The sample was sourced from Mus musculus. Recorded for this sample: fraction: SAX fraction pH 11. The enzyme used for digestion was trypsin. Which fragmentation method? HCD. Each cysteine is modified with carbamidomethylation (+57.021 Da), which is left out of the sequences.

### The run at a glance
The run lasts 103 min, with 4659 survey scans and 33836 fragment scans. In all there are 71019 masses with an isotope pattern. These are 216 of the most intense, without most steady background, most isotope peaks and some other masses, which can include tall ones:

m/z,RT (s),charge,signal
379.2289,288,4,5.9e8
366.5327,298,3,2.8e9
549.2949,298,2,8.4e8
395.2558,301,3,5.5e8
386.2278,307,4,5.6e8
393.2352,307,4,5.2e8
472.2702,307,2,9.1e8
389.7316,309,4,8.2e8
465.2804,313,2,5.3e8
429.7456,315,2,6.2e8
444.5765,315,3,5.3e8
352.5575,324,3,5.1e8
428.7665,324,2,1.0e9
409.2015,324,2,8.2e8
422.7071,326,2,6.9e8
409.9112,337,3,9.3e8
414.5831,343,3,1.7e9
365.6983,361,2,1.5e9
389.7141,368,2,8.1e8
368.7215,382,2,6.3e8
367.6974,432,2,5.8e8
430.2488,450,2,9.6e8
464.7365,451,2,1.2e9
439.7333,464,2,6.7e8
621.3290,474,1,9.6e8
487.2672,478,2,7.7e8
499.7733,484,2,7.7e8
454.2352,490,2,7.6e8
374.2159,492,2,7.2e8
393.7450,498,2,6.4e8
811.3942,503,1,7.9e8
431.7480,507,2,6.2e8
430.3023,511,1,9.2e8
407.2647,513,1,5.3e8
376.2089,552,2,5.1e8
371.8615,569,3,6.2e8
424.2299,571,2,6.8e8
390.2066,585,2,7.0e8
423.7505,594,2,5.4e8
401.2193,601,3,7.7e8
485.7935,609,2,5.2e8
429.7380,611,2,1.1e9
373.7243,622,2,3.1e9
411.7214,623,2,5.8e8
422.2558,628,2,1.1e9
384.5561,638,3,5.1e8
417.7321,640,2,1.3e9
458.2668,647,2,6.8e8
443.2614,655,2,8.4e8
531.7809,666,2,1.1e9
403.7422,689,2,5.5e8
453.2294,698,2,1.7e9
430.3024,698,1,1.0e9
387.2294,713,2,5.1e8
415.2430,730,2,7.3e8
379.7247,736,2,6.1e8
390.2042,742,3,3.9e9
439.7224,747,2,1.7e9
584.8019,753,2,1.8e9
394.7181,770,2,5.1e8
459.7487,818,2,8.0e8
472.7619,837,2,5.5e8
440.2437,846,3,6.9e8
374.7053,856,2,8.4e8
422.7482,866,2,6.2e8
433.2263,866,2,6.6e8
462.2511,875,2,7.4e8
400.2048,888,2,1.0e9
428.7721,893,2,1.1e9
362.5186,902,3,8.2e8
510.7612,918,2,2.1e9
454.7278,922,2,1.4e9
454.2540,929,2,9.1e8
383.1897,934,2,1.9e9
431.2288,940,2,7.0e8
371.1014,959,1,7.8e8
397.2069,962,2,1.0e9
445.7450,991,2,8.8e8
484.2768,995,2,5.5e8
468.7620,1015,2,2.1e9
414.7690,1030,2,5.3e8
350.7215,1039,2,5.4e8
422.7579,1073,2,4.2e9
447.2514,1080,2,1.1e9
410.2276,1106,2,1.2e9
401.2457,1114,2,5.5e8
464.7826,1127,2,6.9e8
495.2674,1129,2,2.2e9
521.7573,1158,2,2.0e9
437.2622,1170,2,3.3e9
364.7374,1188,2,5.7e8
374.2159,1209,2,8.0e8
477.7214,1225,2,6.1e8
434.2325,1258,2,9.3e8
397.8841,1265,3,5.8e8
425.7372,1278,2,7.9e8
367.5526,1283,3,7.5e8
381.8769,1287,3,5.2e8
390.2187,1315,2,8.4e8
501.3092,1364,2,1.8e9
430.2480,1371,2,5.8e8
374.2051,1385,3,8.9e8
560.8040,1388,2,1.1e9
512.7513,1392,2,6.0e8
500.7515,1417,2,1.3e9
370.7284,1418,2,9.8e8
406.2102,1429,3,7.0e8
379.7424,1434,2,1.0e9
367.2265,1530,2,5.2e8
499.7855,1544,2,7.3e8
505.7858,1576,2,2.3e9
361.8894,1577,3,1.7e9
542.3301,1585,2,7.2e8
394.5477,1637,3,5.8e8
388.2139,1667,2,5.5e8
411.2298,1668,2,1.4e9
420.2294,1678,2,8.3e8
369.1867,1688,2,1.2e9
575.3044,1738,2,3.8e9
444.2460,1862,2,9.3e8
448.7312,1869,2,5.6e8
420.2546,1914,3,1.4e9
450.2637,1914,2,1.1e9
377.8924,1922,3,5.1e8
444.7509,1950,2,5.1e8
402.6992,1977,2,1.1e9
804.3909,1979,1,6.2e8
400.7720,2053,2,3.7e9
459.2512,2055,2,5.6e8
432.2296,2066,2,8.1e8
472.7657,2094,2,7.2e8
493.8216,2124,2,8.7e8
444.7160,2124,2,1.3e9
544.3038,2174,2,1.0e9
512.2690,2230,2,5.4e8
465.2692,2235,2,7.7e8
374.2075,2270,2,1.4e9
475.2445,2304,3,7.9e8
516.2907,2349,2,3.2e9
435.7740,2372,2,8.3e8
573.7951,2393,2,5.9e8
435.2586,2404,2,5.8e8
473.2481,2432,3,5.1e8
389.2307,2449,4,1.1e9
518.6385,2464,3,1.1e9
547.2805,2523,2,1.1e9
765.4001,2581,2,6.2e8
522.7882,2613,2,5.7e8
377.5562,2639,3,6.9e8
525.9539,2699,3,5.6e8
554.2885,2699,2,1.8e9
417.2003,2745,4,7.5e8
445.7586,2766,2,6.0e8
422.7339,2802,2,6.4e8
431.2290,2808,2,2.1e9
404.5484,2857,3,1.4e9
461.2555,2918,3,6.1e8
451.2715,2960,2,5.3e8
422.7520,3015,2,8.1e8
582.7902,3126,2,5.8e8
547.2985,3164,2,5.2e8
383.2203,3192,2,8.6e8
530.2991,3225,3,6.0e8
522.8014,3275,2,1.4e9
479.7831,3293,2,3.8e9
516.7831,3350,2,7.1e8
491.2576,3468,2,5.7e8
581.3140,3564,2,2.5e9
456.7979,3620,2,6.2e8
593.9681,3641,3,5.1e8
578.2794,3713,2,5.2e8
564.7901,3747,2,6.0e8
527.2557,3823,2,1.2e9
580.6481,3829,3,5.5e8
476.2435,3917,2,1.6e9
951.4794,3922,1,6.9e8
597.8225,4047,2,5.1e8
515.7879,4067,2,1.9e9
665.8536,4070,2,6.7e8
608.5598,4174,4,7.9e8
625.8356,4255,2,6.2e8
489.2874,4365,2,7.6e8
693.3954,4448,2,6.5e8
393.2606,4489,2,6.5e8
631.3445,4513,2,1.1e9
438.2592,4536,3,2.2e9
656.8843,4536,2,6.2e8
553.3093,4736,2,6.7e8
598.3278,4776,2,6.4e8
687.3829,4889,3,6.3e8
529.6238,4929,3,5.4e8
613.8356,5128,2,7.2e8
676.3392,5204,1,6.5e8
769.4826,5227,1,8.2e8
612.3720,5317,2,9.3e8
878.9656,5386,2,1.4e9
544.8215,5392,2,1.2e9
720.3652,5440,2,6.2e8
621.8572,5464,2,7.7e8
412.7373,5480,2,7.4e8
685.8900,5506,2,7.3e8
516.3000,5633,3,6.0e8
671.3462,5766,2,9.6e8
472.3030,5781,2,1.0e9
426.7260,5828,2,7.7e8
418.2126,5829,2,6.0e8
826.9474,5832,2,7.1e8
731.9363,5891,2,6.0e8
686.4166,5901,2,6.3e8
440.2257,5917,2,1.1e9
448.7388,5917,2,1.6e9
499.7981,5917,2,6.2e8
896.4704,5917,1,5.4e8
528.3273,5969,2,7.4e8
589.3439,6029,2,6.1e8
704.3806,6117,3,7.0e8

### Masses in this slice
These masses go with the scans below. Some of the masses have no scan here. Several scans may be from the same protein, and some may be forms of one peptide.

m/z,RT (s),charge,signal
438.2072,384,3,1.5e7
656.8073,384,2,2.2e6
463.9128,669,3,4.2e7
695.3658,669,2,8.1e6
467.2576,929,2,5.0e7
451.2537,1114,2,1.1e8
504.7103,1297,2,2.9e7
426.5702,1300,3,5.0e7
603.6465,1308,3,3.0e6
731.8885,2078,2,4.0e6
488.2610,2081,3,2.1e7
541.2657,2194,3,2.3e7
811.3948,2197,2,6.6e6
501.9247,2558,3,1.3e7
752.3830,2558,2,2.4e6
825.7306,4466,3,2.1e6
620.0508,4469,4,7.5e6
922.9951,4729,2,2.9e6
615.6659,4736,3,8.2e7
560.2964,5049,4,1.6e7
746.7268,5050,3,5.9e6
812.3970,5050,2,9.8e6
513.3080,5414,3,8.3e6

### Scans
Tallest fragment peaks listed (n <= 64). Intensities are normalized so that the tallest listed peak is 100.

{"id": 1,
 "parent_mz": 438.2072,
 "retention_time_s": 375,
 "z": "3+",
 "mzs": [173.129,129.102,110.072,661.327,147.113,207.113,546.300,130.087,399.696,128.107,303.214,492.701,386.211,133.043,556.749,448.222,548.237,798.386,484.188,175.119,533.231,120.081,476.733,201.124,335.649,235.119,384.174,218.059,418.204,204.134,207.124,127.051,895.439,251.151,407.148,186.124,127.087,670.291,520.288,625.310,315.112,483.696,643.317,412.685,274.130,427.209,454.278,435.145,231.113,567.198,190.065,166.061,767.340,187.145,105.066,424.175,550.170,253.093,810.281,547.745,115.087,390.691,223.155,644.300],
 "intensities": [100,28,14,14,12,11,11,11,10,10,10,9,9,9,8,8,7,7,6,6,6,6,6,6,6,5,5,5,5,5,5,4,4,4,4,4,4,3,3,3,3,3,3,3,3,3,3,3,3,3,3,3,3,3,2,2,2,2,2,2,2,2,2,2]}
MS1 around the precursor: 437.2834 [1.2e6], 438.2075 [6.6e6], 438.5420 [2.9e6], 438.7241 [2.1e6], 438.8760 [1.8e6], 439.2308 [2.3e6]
Labelled peaks: -
Suggested sequence: no confident match

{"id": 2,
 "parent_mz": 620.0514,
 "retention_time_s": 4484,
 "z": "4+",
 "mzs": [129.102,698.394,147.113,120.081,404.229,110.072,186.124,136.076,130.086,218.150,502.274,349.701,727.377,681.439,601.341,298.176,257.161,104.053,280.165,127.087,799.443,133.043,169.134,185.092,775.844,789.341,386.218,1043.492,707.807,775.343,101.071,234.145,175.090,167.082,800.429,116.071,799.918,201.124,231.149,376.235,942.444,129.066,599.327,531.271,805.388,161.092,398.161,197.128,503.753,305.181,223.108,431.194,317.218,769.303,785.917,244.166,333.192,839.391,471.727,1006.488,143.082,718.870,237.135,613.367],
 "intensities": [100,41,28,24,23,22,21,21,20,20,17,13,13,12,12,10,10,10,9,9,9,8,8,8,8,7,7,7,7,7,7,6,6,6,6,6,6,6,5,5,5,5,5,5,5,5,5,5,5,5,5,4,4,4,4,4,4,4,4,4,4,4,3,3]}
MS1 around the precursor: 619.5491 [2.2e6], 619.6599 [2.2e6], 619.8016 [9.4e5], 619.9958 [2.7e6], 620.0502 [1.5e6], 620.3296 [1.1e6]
Labelled peaks: 502.274 (y4) | 601.341 (y5 +V) | 698.394 (y6 +P) | 349.701 (y6^2) | 799.443 (y7 +T) | 129.066 (b2 +GA) | 769.303 (b8) | 707.807 (b13^2) | 789.341 (b14^2 +Y) | 101.071 (a2) | 280.165 (internal VTP-H2O) | 298.176 (internal VTP) | 531.271 (internal PRNY) | 104.053 (imm M) | 110.072 (imm H) | 120.081 (imm F) | 133.043 (imm C(cam)) | 136.076 (imm Y)
Suggested sequence: GACHGQTGMFPRNYVTPVNRNV isolated at M+2 90%
Protein: Growth factor receptor-bound protein 2 (Grb2, Q60631)

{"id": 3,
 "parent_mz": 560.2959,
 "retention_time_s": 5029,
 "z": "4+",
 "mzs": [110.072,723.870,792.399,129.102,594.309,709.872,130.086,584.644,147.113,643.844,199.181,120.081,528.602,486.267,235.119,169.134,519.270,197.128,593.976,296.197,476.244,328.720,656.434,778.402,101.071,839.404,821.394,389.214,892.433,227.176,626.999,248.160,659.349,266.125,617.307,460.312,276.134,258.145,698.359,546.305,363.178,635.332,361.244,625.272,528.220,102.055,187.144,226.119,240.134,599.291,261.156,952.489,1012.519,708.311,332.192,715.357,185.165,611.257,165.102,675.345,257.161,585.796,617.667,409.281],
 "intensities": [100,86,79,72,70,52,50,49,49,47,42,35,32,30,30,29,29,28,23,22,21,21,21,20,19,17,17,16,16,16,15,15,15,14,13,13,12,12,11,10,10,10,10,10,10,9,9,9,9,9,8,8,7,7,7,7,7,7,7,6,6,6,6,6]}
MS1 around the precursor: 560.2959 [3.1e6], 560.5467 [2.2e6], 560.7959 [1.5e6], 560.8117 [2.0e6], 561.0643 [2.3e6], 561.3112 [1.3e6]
Labelled peaks: 147.113 (y1 +K) | 332.192 (y3 +GQ) | 389.214 (y4 +G) | 476.244 (y5 +S) | 594.309 (y12^2) | 643.844 (y13^2 +V) | 839.404 (b7) | 952.489 (b8 +L) | 129.102 (y1-H2O) | 130.086 (y1-NH3) | 257.161 (y2-H2O) | 258.145 (y2-NH3) | 585.796 (y12-NH3^2) | 635.332 (y13-NH3^2) | 821.394 (b7-H2O) | 363.178 (internal PHQ) | 528.220 (internal HQFD) | 625.272 (internal PHQFD) | 101.071 (imm Q) | 102.055 (imm E) | 110.072 (imm H) | 120.081 (imm F)
Suggested sequence: LPHQFDTLVGERGAQLSGGQK 90%
Protein: ATP-dependent translocase ABCB1 (Abcb1a, P21447) (or a close relative)
Probably mixed in: RFLEEATRVSQEHPVVLTK/4 at m/z 560.56, with 248.160 (y2) | 361.244 (y3) | 460.312 (y4) | 546.305 (b4) | 656.434 (y6) | 675.345 (b5)

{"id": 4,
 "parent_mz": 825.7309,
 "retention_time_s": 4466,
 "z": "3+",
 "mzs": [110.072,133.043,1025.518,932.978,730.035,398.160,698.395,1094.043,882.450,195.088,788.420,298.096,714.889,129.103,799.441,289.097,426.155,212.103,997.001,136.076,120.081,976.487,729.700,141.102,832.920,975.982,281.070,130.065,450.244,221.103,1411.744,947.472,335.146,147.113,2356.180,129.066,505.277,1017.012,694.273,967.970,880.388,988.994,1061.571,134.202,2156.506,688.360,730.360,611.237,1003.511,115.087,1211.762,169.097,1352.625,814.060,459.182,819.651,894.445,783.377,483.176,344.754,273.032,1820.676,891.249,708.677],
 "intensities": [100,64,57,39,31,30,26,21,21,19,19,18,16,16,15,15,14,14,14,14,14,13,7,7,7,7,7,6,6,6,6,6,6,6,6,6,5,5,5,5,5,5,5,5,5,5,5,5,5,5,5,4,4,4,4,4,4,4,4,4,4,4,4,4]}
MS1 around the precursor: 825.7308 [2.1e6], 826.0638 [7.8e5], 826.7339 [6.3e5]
Labelled peaks: 698.395 (y6) | 799.441 (y7 +T) | 1061.571 (y9 +YV) | 714.889 (y12^2 +PRN) | 788.420 (y13^2 +F) | 882.450 (y15^2 +GM) | 932.978 (y16^2 +T) | 997.001 (y17^2 +Q) | 1025.518 (y18^2 +G) | 1094.043 (y19^2 +H) | 729.700 (y19^3) | 129.066 (b2 +GA) | 289.097 (b3 +C) | 426.155 (b4 +H) | 483.176 (b5 +G) | 611.237 (b6 +Q) | 1411.744 (y12-NH3) | 1017.012 (y18-NH3^2) | 694.273 (b7-H2O) | 880.388 (b16-H2O^2) | 398.160 (a4) | 195.088 (internal HG) | 298.096 (internal CH) | 110.072 (imm H) | 120.081 (imm F) | 133.043 (imm C(cam)) | 136.076 (imm Y)
Suggested sequence: GACHGQTGMFPRNYVTPVNRNV 99%
Protein: Growth factor receptor-bound protein 2 (Grb2, Q60631)

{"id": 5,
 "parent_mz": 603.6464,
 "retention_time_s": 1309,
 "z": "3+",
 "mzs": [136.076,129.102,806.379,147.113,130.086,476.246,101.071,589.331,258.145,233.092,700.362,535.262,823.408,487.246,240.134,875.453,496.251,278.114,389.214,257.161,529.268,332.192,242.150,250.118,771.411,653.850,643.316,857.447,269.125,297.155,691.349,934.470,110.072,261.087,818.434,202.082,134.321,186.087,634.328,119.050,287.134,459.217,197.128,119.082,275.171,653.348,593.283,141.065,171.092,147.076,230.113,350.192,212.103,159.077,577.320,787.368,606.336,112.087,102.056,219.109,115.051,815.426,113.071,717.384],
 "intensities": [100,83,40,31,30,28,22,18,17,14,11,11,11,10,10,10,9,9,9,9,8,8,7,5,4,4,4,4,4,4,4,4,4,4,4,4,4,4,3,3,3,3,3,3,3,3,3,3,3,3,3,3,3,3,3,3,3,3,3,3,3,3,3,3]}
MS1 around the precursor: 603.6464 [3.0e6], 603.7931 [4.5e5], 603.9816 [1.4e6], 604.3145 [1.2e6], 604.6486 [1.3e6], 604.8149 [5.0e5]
Labelled peaks: 147.113 (y1 +K) | 275.171 (y2 +Q) | 332.192 (y3 +G) | 389.214 (y4 +G) | 476.246 (y5 +S) | 589.331 (y6 +L) | 717.384 (y7 +Q) | 818.434 (y8 +T) | 875.453 (y9 +G) | 278.114 (b2 +YN) | 535.262 (b4 +TR) | 634.328 (b5 +V) | 691.349 (b6 +G) | 806.379 (b7 +D) | 934.470 (b8 +K) | 496.251 (b9^2 +G) | 129.102 (y1-H2O) | 130.086 (y1-NH3) | 257.161 (y2-H2O) | 258.145 (y2-NH3) | 459.217 (y5-NH3) | 230.113 (y5-NH3^2) | 700.362 (y7-NH3) | 350.192 (y7-H2O^2) | 857.447 (y9-H2O) | 261.087 (b2-NH3) | 487.246 (b9-H2O^2) | 250.118 (a2) | 606.336 (a5) | 115.051 (internal GG) | 141.065 (internal GT-H2O) | 159.077 (internal GT) | 186.087 (internal GQ) | 202.082 (internal SGG) | 242.150 (internal QL) | 269.125 (internal GTQ-H2O) | 287.134 (internal GTQ) | 101.071 (imm Q) | 112.087 (imm R-NH3) | 136.076 (imm Y)
Suggested sequence: YNTRVGDKGTQLSGGQK 99%
Protein: ATP-dependent translocase ABCB1 (Abcb1a, P21447) (or a close relative)

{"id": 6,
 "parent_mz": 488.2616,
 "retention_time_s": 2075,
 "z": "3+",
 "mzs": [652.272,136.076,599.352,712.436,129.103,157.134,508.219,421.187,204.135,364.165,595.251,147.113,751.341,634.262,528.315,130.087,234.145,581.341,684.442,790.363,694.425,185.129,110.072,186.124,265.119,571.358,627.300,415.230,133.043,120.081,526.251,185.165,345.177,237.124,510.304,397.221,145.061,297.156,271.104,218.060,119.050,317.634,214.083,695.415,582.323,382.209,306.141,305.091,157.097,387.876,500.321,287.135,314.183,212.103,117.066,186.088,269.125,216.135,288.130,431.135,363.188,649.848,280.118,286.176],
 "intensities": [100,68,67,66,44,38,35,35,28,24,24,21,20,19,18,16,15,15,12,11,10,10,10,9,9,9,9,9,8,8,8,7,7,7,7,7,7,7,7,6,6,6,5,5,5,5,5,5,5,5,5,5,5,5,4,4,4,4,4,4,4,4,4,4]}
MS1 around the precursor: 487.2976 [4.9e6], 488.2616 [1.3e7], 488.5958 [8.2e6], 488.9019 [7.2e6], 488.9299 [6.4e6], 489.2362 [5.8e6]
Labelled peaks: 147.113 (y1 +K) | 204.135 (y2 +G) | 364.165 (y3 +C) | 421.187 (y4 +G) | 508.219 (y5 +S) | 595.251 (y6 +S) | 652.272 (y7 +G) | 751.341 (y8 +V) | 186.124 (b2 +KG) | 314.183 (b3 +Q) | 415.230 (b4 +T) | 528.315 (b5 +L) | 599.352 (b6 +A) | 712.436 (b7 +L) | 129.103 (y1-H2O) | 130.087 (y1-NH3) | 634.262 (y7-H2O) | 317.634 (y7-H2O^2) | 297.156 (b3-NH3) | 397.221 (b4-H2O) | 510.304 (b5-H2O) | 581.341 (b6-H2O) | 582.323 (b6-NH3) | 694.425 (b7-H2O) | 695.415 (b7-NH3) | 500.321 (a5) | 571.358 (a6) | 684.442 (a7) | 117.066 (internal GS-CO) | 145.061 (internal GS) | 157.097 (internal VG) | 157.134 (internal LA-CO) | 185.129 (internal LA) | 186.088 (internal GQ) | 218.060 (internal GC) | 269.125 (internal GQT-H2O) | 286.176 (internal TLA) | 287.135 (internal GQT) | 305.091 (internal SGC) | 133.043 (imm C(cam))
Suggested sequence: KGQTLALVGSSGCGK 99%
Protein: ATP-dependent translocase ABCB1 (Abcb1a, P21447) (or a close relative)

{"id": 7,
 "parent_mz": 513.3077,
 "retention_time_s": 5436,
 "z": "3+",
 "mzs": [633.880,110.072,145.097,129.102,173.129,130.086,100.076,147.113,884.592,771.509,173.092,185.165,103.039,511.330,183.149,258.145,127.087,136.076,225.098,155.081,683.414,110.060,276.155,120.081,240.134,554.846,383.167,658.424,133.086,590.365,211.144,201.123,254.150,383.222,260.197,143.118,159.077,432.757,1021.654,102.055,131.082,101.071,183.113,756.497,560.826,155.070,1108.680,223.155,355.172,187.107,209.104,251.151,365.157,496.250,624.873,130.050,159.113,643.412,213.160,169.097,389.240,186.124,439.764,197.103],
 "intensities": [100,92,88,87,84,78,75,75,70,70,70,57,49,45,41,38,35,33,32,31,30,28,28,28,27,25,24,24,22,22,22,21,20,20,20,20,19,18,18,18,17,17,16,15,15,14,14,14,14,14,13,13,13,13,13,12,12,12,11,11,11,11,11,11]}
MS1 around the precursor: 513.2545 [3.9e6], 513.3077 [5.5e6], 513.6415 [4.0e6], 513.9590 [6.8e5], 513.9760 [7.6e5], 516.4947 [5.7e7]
Labelled peaks: 147.113 (y1 +K) | 276.155 (y2 +E) | 389.240 (y3 +I) | 658.424 (y5 +RI) | 771.509 (y6 +I) | 884.592 (y7 +I) | 1021.654 (y8 +H) | 511.330 (y8^2) | 1108.680 (y9 +S) | 554.846 (y9^2) | 590.365 (y10^2 +A) | 633.880 (y11^2 +S) | 683.414 (y12^2 +V) | 173.092 (b2 +AT) | 129.102 (y1-H2O) | 130.086 (y1-NH3) | 258.145 (y2-H2O) | 624.873 (y11-H2O^2) | 155.081 (b2-H2O) | 254.150 (b3-H2O) | 145.097 (a2) | 131.082 (internal SA-CO) | 159.077 (internal SA) | 159.113 (internal VS-CO) | 169.097 (internal VS-H2O) | 173.129 (internal TV-CO) | 183.113 (internal TV-H2O) | 187.107 (internal VS) | 197.103 (internal SH-CO) | 201.123 (internal TV) | 223.155 (internal HI-CO) | 225.098 (internal SH) | 251.151 (internal HI) | 383.167 (internal SASH) | 102.055 (imm E) | 110.072 (imm H)
Suggested sequence: ATVSASHIIRIIEK 99%
Protein: ATP-dependent translocase ABCB1 (Abcb1a, P21447)

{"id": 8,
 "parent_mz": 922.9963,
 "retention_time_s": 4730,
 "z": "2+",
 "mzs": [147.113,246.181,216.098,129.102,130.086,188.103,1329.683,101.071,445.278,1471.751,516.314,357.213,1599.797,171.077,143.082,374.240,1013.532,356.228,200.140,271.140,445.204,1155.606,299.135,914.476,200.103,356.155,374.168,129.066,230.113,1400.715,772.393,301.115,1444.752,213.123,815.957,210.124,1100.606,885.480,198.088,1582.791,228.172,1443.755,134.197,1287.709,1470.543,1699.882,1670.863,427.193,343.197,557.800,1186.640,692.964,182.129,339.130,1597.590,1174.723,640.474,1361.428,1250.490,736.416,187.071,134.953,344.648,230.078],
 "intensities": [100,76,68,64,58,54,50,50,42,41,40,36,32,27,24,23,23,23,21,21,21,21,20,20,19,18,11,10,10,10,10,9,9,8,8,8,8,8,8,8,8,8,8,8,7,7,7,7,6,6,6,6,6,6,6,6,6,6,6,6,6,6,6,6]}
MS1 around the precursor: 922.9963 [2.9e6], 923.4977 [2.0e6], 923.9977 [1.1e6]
Labelled peaks: 147.113 (y1 +K) | 246.181 (y2 +V) | 374.240 (y3 +Q) | 445.278 (y4 +A) | 516.314 (y5 +A) | 1287.709 (y12) | 736.416 (y14^2 +AL) | 216.098 (b2 +NT) | 374.168 (b4 +TG) | 445.204 (b5 +A) | 1100.606 (b11) | 1329.683 (b13 +ND) | 1400.715 (b14 +A) | 1471.751 (b15 +A) | 1599.797 (b16 +Q) | 129.102 (y1-H2O) | 130.086 (y1-NH3) | 228.172 (y2-H2O) | 356.228 (y3-H2O) | 357.213 (y3-NH3) | 198.088 (b2-H2O) | 299.135 (b3-H2O) | 356.155 (b4-H2O) | 427.193 (b5-H2O) | 1582.791 (b16-NH3) | 188.103 (a2) | 1443.755 (a15) | 914.476 (prec-NH3^2) | 129.066 (internal GA) | 143.082 (internal AA) | 187.071 (internal DA) | 200.103 (internal AQ) | 230.078 (internal ND) | 230.113 (internal TGA) | 271.140 (internal AAQ) | 301.115 (internal AND) | 343.197 (internal TGAL) | 101.071 (imm Q) | 1444.752 (a15+i)
Suggested sequence: NTTGALTTRLANDAAQVK 99%
Protein: ATP-dependent translocase ABCB1 (Abcb1a, P21447)

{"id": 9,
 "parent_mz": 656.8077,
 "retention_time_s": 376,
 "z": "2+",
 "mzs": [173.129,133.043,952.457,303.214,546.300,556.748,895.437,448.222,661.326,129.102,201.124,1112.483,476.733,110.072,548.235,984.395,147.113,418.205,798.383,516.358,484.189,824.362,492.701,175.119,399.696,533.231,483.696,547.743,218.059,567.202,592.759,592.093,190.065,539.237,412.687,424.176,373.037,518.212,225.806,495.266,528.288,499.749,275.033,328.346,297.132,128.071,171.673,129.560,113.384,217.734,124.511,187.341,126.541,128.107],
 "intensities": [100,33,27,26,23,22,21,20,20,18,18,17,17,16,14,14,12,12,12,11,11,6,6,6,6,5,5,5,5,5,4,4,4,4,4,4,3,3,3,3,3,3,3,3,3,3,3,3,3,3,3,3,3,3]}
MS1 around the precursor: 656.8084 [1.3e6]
Labelled peaks: 147.113 (y1 +K) | 303.214 (y2 +R) | 546.300 (y4 +QD) | 661.326 (y5 +D) | 798.383 (y6 +H) | 399.696 (y6^2) | 895.437 (y7 +P) | 448.222 (y7^2) | 952.457 (y8 +G) | 476.733 (y8^2) | 1112.483 (y9 +C) | 556.748 (y9^2) | 201.124 (b2 +SI) | 129.102 (y1-H2O) | 528.288 (y4-H2O) | 547.743 (y9-H2O^2) | 548.235 (y9-NH3^2) | 173.129 (a2) | 190.065 (internal CG-CO) | 218.059 (internal CG) | 110.072 (imm H) | 133.043 (imm C(cam))
Suggested sequence: SICGPHDQDRK 99%
Protein: ATP-dependent translocase ABCB1 (Abcb1a, P21447)

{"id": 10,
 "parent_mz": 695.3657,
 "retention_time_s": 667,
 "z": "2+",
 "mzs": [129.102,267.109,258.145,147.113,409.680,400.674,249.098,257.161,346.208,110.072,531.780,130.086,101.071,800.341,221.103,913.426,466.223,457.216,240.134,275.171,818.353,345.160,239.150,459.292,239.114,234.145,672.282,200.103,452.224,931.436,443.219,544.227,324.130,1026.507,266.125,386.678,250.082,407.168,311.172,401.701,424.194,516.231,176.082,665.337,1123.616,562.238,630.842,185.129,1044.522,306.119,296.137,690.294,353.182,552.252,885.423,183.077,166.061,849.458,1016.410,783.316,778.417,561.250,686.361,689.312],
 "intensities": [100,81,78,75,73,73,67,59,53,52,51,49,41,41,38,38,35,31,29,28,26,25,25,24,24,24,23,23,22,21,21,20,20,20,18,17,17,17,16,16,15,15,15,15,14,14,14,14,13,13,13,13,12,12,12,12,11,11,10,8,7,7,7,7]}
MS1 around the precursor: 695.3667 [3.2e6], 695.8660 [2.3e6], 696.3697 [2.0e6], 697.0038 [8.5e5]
Labelled peaks: 147.113 (y1 +K) | 275.171 (y2 +Q) | 346.208 (y3 +A) | 459.292 (y4 +L) | 1123.616 (y10) | 630.842 (y11^2 +H) | 267.109 (b2 +EH) | 324.130 (b3 +G) | 562.238 (b5 +TH) | 690.294 (b6 +Q) | 818.353 (b7 +Q) | 409.680 (b7^2) | 931.436 (b8 +L) | 466.223 (b8^2) | 1044.522 (b9 +L) | 129.102 (y1-H2O) | 130.086 (y1-NH3) | 257.161 (y2-H2O) | 258.145 (y2-NH3) | 249.098 (b2-H2O) | 306.119 (b3-H2O) | 407.168 (b4-H2O) | 544.227 (b5-H2O) | 672.282 (b6-H2O) | 800.341 (b7-H2O) | 400.674 (b7-H2O^2) | 913.426 (b8-H2O) | 457.216 (b8-H2O^2) | 1026.507 (b9-H2O) | 239.114 (a2) | 296.137 (a3) | 686.361 (prec-H2O^2) | 185.129 (internal LA) | 200.103 (internal AQ) | 266.125 (internal HQ) | 424.194 (internal GTHQ) | 101.071 (imm Q) | 110.072 (imm H)
Suggested sequence: EHGTHQQLLAQK 99%
Protein: ATP-dependent translocase ABCB1 (Abcb1a, P21447) (or a close relative)

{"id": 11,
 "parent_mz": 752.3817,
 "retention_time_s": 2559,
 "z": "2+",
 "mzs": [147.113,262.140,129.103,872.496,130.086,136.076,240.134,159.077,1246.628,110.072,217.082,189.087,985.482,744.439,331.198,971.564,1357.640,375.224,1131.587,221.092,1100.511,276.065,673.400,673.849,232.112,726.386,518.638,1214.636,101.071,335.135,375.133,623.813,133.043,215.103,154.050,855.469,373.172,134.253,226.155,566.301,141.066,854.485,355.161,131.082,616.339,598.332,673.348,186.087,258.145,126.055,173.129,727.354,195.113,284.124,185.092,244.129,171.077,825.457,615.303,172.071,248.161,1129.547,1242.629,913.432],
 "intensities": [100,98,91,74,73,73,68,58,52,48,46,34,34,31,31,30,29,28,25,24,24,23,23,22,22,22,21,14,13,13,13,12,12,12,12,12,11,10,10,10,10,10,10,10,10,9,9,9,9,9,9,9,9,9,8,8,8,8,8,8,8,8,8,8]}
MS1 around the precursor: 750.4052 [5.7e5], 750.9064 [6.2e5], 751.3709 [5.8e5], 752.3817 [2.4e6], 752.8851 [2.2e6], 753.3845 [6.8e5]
Labelled peaks: 147.113 (y1 +K) | 262.140 (y2 +D) | 375.224 (y3 +L) | 673.400 (y6 +RAA) | 744.439 (y7 +A) | 872.496 (y8 +Q) | 971.564 (y9 +V) | 1131.587 (y10 +C) | 566.301 (y10^2) | 1246.628 (y11 +D) | 623.813 (y11^2) | 673.348 (y12^2 +V) | 159.077 (b2 +GT) | 258.145 (b3 +V) | 373.172 (b4 +D) | 1129.547 (b11) | 1242.629 (b12 +L) | 129.103 (y1-H2O) | 130.086 (y1-NH3) | 244.129 (y2-H2O) | 854.485 (y8-H2O) | 855.469 (y8-NH3) | 615.303 (y11-NH3^2) | 141.066 (b2-H2O) | 240.134 (b3-H2O) | 355.161 (b4-H2O) | 131.082 (a2) | 1214.636 (a12) | 215.103 (internal VD) | 276.065 (internal DC) | 375.133 (internal VDC) | 101.071 (imm Q) | 133.043 (imm C(cam))
Suggested sequence: GTVDCVQARAALDK 99%
Protein: Programmed cell death protein 4 (Pdcd4, Q61823)

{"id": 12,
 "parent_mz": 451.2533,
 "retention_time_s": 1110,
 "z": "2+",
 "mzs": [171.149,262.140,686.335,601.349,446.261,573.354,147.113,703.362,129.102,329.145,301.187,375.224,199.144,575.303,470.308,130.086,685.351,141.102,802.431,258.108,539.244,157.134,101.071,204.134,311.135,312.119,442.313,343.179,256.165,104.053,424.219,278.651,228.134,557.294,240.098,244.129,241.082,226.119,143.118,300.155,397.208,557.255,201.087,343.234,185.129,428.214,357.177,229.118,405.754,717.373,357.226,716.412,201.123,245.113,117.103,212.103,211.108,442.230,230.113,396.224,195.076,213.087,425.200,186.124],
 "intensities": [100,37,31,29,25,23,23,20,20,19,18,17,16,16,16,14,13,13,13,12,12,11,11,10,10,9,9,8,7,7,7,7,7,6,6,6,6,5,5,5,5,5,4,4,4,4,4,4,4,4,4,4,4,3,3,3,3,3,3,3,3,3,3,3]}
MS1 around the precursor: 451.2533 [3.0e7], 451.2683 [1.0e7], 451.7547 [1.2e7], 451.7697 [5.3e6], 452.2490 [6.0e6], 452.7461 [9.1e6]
Labelled peaks: 147.113 (y1 +K) | 262.140 (y2 +D) | 375.224 (y3 +L) | 446.261 (y4 +A) | 575.303 (y5 +E) | 703.362 (y6 +Q) | 802.431 (y7 +V) | 199.144 (b2 +VV) | 129.102 (y1-H2O) | 130.086 (y1-NH3) | 244.129 (y2-H2O) | 245.113 (y2-NH3) | 557.294 (y5-H2O) | 685.351 (y6-H2O) | 686.335 (y6-NH3) | 343.179 (y6-H2O^2) | 171.149 (a2) | 157.134 (internal AL-CO) | 185.129 (internal AL) | 201.087 (internal EA) | 201.123 (internal LD-CO) | 228.134 (internal VQ) | 229.118 (internal LD) | 230.113 (internal QE-CO) | 240.098 (internal QE-H2O) | 258.108 (internal QE) | 300.155 (internal ALD) | 311.135 (internal QEA-H2O) | 329.145 (internal QEA) | 357.177 (internal VQE) | 428.214 (internal VQEA) | 442.230 (internal QEAL) | 101.071 (imm Q)
Suggested sequence: VVQEALDK 99%
Protein: ATP-dependent translocase ABCB1 (Abcb1a, P21447) (or a close relative)

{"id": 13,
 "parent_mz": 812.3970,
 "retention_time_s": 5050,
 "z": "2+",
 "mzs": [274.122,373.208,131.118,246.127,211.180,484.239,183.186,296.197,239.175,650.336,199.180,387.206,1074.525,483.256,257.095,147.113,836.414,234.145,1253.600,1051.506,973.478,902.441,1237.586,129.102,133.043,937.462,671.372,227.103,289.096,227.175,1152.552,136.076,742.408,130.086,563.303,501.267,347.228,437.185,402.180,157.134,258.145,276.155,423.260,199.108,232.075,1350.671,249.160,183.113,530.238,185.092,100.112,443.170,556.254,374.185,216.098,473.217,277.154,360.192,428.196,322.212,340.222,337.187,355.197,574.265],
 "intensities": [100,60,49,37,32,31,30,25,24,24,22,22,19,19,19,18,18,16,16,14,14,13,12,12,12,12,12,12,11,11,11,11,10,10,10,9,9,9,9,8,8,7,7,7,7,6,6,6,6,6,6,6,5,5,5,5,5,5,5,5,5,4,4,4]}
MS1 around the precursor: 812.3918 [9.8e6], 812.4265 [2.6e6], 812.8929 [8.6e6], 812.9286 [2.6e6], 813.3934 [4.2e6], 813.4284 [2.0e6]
Labelled peaks: 147.113 (y1 +K) | 276.155 (y2 +E) | 373.208 (y3 +P) | 501.267 (y4 +Q) | 671.372 (y6 +GI) | 742.408 (y7 +A) | 902.441 (y8 +C) | 973.478 (y9 +A) | 1074.525 (y10 +T) | 1237.586 (y11 +Y) | 1350.671 (y12 +L) | 274.122 (b2 +LC) | 387.206 (b3 +L) | 129.102 (y1-H2O) | 130.086 (y1-NH3) | 258.145 (y2-H2O) | 355.197 (y3-H2O) | 483.256 (y4-H2O) | 484.239 (y4-NH3) | 246.127 (a2) | 199.108 (internal PE-CO) | 227.103 (internal PE) | 232.075 (internal AC) | 249.160 (internal LY-CO) | 277.154 (internal LY) | 289.096 (internal CAG) | 402.180 (internal CAGI) | 437.185 (internal CLY) | 133.043 (imm C(cam)) | 136.076 (imm Y)
Suggested sequence: LCLYTACAGIQPEK 99%
Protein: NAD-dependent malic enzyme, mitochondrial (Me2, Q99KE1)

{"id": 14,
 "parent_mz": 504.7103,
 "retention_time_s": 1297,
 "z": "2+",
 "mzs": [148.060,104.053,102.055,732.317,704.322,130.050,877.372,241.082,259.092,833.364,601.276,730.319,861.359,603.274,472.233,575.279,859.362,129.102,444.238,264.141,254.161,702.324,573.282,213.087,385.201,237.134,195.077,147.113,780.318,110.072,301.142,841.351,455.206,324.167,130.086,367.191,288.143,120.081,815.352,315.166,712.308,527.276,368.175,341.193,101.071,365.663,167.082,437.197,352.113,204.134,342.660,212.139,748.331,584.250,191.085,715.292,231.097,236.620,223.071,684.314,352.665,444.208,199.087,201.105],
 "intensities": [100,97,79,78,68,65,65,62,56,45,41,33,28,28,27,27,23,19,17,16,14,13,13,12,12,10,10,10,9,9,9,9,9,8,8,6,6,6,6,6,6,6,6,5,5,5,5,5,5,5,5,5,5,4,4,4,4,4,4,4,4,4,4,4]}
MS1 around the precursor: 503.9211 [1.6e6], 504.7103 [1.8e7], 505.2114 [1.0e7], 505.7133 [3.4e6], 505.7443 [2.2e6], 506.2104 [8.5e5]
Labelled peaks: 148.060 (y1 +E) | 780.318 (y6) | 877.372 (y7 +P) | 385.201 (b3 +MPR) | 472.233 (b4 +S) | 236.620 (b4^2) | 603.274 (b5 +M) | 732.317 (b6 +E) | 861.359 (b7 +E) | 130.050 (y1-H2O) | 259.092 (y2-H2O) | 859.362 (y7-H2O) | 367.191 (b3-H2O) | 368.175 (b3-NH3) | 455.206 (b4-NH3) | 715.292 (b6-NH3) | 201.105 (a2) | 444.238 (a4) | 575.279 (a5) | 704.322 (a6) | 833.364 (a7) | 254.161 (internal PR) | 341.193 (internal PRS) | 601.276 (internal PRSME) | 730.319 (internal PRSMEE) | 102.055 (imm E) | 104.053 (imm M)
Suggested sequence: MPRSMEEE 99%
Protein: Voltage-gated monoatomic cation channel TMEM109 (Tmem109, Q3UBX0)

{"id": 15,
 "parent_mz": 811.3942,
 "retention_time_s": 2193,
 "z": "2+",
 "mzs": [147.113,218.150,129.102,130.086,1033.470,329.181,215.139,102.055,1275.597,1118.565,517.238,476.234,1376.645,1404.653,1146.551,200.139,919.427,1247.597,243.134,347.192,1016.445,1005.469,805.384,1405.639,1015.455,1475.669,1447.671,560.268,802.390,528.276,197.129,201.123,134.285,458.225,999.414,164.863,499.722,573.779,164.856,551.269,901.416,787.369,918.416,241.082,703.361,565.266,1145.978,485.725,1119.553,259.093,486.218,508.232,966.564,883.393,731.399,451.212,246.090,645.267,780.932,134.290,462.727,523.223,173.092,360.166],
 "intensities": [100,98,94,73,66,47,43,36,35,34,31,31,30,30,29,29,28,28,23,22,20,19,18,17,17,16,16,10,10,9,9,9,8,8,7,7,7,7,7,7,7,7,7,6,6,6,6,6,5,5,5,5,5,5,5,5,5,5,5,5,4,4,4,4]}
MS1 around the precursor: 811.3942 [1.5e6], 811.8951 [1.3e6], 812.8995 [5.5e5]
Labelled peaks: 147.113 (y1 +K) | 218.150 (y2 +A) | 347.192 (y3 +E) | 476.234 (y4 +E) | 703.361 (y6 +NL) | 243.134 (b2 +EL) | 528.276 (b4 +ER) | 805.384 (b6 +YN) | 919.427 (b7 +N) | 1033.470 (b8 +N) | 517.238 (b8^2) | 1146.551 (b9 +L) | 573.779 (b9^2) | 1275.597 (b10 +E) | 1475.669 (b12 +EA) | 129.102 (y1-H2O) | 130.086 (y1-NH3) | 200.139 (y2-H2O) | 201.123 (y2-NH3) | 329.181 (y3-H2O) | 458.225 (y4-H2O) | 787.369 (b6-H2O) | 901.416 (b7-H2O) | 451.212 (b7-H2O^2) | 1015.455 (b8-H2O) | 1016.445 (b8-NH3) | 508.232 (b8-H2O^2) | 565.266 (b9-NH3^2) | 102.055 (a1) | 215.139 (a2) | 1005.469 (a8) | 1118.565 (a9) | 1247.597 (a10) | 802.390 (prec-H2O^2) | 241.082 (internal EE-H2O) | 259.093 (internal EE) | 486.218 (internal NLEE)
Suggested sequence: ELERYNNNLEEAK 99%
Protein: ATP-dependent translocase ABCB1 (Abcb1a, P21447)

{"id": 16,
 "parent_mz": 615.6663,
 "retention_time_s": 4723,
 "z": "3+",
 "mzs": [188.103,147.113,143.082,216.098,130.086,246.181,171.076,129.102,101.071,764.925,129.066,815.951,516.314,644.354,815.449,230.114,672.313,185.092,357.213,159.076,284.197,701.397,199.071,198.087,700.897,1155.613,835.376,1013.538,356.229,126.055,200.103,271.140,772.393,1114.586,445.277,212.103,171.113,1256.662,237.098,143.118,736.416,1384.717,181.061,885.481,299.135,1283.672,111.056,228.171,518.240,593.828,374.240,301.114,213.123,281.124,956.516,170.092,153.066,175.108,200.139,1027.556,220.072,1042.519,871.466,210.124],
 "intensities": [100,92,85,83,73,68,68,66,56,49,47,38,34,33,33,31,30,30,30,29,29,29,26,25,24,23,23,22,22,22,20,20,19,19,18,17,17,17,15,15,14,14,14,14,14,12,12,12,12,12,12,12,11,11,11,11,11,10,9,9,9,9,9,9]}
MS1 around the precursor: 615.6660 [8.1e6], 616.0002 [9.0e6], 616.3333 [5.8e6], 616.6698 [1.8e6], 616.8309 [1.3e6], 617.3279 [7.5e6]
Same neutral mass as scan 8, at another charge and at about the same time. The peaks in common include that scan's b2, y1, y2, y3, y4, y5 and y14^2.
Labelled peaks: 147.113 (y1 +K) | 246.181 (y2 +V) | 374.240 (y3 +Q) | 445.277 (y4 +A) | 516.314 (y5 +A) | 593.828 (y11^2) | 644.354 (y12^2 +T) | 700.897 (y13^2 +L) | 736.416 (y14^2 +A) | 764.925 (y15^2 +G) | 815.449 (y16^2 +T) | 216.098 (b2 +NT) | 129.102 (y1-H2O) | 130.086 (y1-NH3) | 228.171 (y2-H2O) | 356.229 (y3-H2O) | 357.213 (y3-NH3) | 198.087 (b2-H2O) | 199.071 (b2-NH3) | 299.135 (b3-H2O) | 188.103 (a2) | 129.066 (internal GA) | 143.082 (internal AA) | 159.076 (internal TG) | 200.103 (internal AQ) | 212.103 (internal TGA-H2O) | 230.114 (internal TGA) | 271.140 (internal AAQ) | 301.114 (internal AND) | 101.071 (imm Q) | 701.397 (y13^2+i) | 815.951 (y16^2+i)
Suggested sequence: NTTGALTTRLANDAAQVK 99%
Protein: ATP-dependent translocase ABCB1 (Abcb1a, P21447)
Probably mixed in: GILLYGPPGCGK/2 at m/z 616.33, with 171.113 (b2) | 284.197 (b3) | 518.240 (y5) | 672.313 (y7) | 835.376 (y8)

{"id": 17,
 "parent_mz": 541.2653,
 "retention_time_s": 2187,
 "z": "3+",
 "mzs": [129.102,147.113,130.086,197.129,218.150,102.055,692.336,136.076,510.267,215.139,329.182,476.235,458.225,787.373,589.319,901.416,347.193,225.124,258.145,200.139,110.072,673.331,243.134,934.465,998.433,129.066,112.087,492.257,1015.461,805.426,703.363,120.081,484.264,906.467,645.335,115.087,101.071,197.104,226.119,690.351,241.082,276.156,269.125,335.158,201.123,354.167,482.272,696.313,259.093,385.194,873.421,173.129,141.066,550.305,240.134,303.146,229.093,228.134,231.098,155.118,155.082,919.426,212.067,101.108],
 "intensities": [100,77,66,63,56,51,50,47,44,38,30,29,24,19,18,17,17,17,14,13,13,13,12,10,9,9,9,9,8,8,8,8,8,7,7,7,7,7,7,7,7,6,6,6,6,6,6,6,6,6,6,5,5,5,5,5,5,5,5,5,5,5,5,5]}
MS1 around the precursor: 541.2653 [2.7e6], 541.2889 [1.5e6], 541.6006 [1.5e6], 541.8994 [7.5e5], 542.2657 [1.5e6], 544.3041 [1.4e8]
The same neutral mass as scan 15, at another charge and at about the same time. The peaks in common include that scan's b2, b7, y1, y2, y3, y4 and y6.
Labelled peaks: 147.113 (y1 +K) | 218.150 (y2 +A) | 347.193 (y3 +E) | 476.235 (y4 +E) | 589.319 (y5 +L) | 703.363 (y6 +N) | 243.134 (b2 +EL) | 919.426 (b7) | 129.102 (y1-H2O) | 130.086 (y1-NH3) | 200.139 (y2-H2O) | 201.123 (y2-NH3) | 329.182 (y3-H2O) | 458.225 (y4-H2O) | 225.124 (b2-H2O) | 354.167 (b3-H2O) | 510.267 (b4-H2O) | 673.331 (b5-H2O) | 787.373 (b6-H2O) | 901.416 (b7-H2O) | 1015.461 (b8-H2O) | 102.055 (a1) | 215.139 (a2) | 228.134 (internal NL) | 229.093 (internal NN) | 231.098 (internal EE-CO) | 241.082 (internal EE-H2O) | 259.093 (internal EE) | 101.108 (imm K) | 112.087 (imm R-NH3) | 136.076 (imm Y)
Suggested sequence: ELERYNNNLEEAK 99%
Protein: ATP-dependent translocase ABCB1 (Abcb1a, P21447)

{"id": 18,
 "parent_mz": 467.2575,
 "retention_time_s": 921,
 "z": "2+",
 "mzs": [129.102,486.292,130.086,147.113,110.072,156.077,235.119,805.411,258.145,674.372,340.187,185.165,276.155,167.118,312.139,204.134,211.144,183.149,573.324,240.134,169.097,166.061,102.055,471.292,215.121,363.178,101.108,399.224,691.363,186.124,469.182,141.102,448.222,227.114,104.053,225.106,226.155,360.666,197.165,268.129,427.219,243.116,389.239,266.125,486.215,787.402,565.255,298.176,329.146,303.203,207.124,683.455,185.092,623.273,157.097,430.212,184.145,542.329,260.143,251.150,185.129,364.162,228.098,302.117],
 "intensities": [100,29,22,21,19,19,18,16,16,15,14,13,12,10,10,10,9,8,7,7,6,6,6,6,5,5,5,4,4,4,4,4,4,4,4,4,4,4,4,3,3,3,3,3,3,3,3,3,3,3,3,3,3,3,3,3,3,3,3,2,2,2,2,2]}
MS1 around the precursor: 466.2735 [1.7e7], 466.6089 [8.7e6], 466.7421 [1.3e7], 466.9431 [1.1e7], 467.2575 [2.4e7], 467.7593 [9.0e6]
Labelled peaks: 147.113 (y1 +K) | 276.155 (y2 +E) | 389.239 (y3 +L) | 486.292 (y4 +P) | 573.324 (y5 +S) | 674.372 (y6 +T) | 805.411 (y7 +M) | 260.143 (b2 +KM) | 448.222 (b4 +TS) | 787.402 (b7 +PLE) | 129.102 (y1-H2O) | 130.086 (y1-NH3) | 258.145 (y2-H2O) | 243.116 (b2-NH3) | 430.212 (b4-H2O) | 101.108 (a1) | 298.176 (internal SPL) | 340.187 (internal PLE) | 399.224 (internal TSPL) | 427.219 (internal SPLE) | 102.055 (imm E) | 104.053 (imm M)
Suggested sequence: KMTSPLEK 99%
Protein: NAD-dependent malic enzyme, mitochondrial (Me2, Q99KE1)

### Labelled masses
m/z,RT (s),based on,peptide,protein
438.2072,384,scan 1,unknown,-
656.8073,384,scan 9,SICGPHDQDRK,Abcb1a
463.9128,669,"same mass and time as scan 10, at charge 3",EHGTHQQLLAQK,Abcb1a (or a close relative)
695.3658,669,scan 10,EHGTHQQLLAQK,Abcb1a (or a close relative)
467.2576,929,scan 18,KMTSPLEK,Me2
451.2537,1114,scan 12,VVQEALDK,Abcb1a (or a close relative)
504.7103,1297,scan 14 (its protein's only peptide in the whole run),MPRSMEEE,Tmem109 (rests on one peptide)
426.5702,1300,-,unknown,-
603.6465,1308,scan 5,YNTRVGDKGTQLSGGQK,Abcb1a (or a close relative)
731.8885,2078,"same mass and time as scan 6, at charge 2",KGQTLALVGSSGCGK,Abcb1a (or a close relative)
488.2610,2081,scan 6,KGQTLALVGSSGCGK,Abcb1a (or a close relative)
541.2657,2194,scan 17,ELERYNNNLEEAK,Abcb1a
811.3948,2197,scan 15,ELERYNNNLEEAK,Abcb1a
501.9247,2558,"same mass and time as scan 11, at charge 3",GTVDCVQARAALDK,Pdcd4
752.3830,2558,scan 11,GTVDCVQARAALDK,Pdcd4
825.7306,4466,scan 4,GACHGQTGMFPRNYVTPVNRNV,Grb2
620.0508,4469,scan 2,GACHGQTGMFPRNYVTPVNRNV isolated at M+2,Grb2
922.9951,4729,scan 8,NTTGALTTRLANDAAQVK,Abcb1a
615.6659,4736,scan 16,NTTGALTTRLANDAAQVK,Abcb1a
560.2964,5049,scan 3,LPHQFDTLVGERGAQLSGGQK,Abcb1a (or a close relative)
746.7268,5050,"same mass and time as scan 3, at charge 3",LPHQFDTLVGERGAQLSGGQK,Abcb1a (or a close relative)
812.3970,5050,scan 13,LCLYTACAGIQPEK,Me2
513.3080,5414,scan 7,ATVSASHIIRIIEK,Abcb1a

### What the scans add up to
- Scans 3, 5, 6, 7, 8, 9, 10, 12, 15, 16 and 17: 9 peptides of ATP-dependent translocase ABCB1 (Abcb1a, P21447). These scans cover residues 269-281, 512-532, 667-677, 805-822, 997-1010, 1058-1072, 1161-1177, 1209-1216 and 1249-1260 of its 1276 residues. 5 of the peptides could also come from a close relative.
- Scans 13 and 18: 2 peptides of NAD-dependent malic enzyme, mitochondrial (Me2, Q99KE1). These scans cover residues 74-81 and 184-197 of its 589 residues.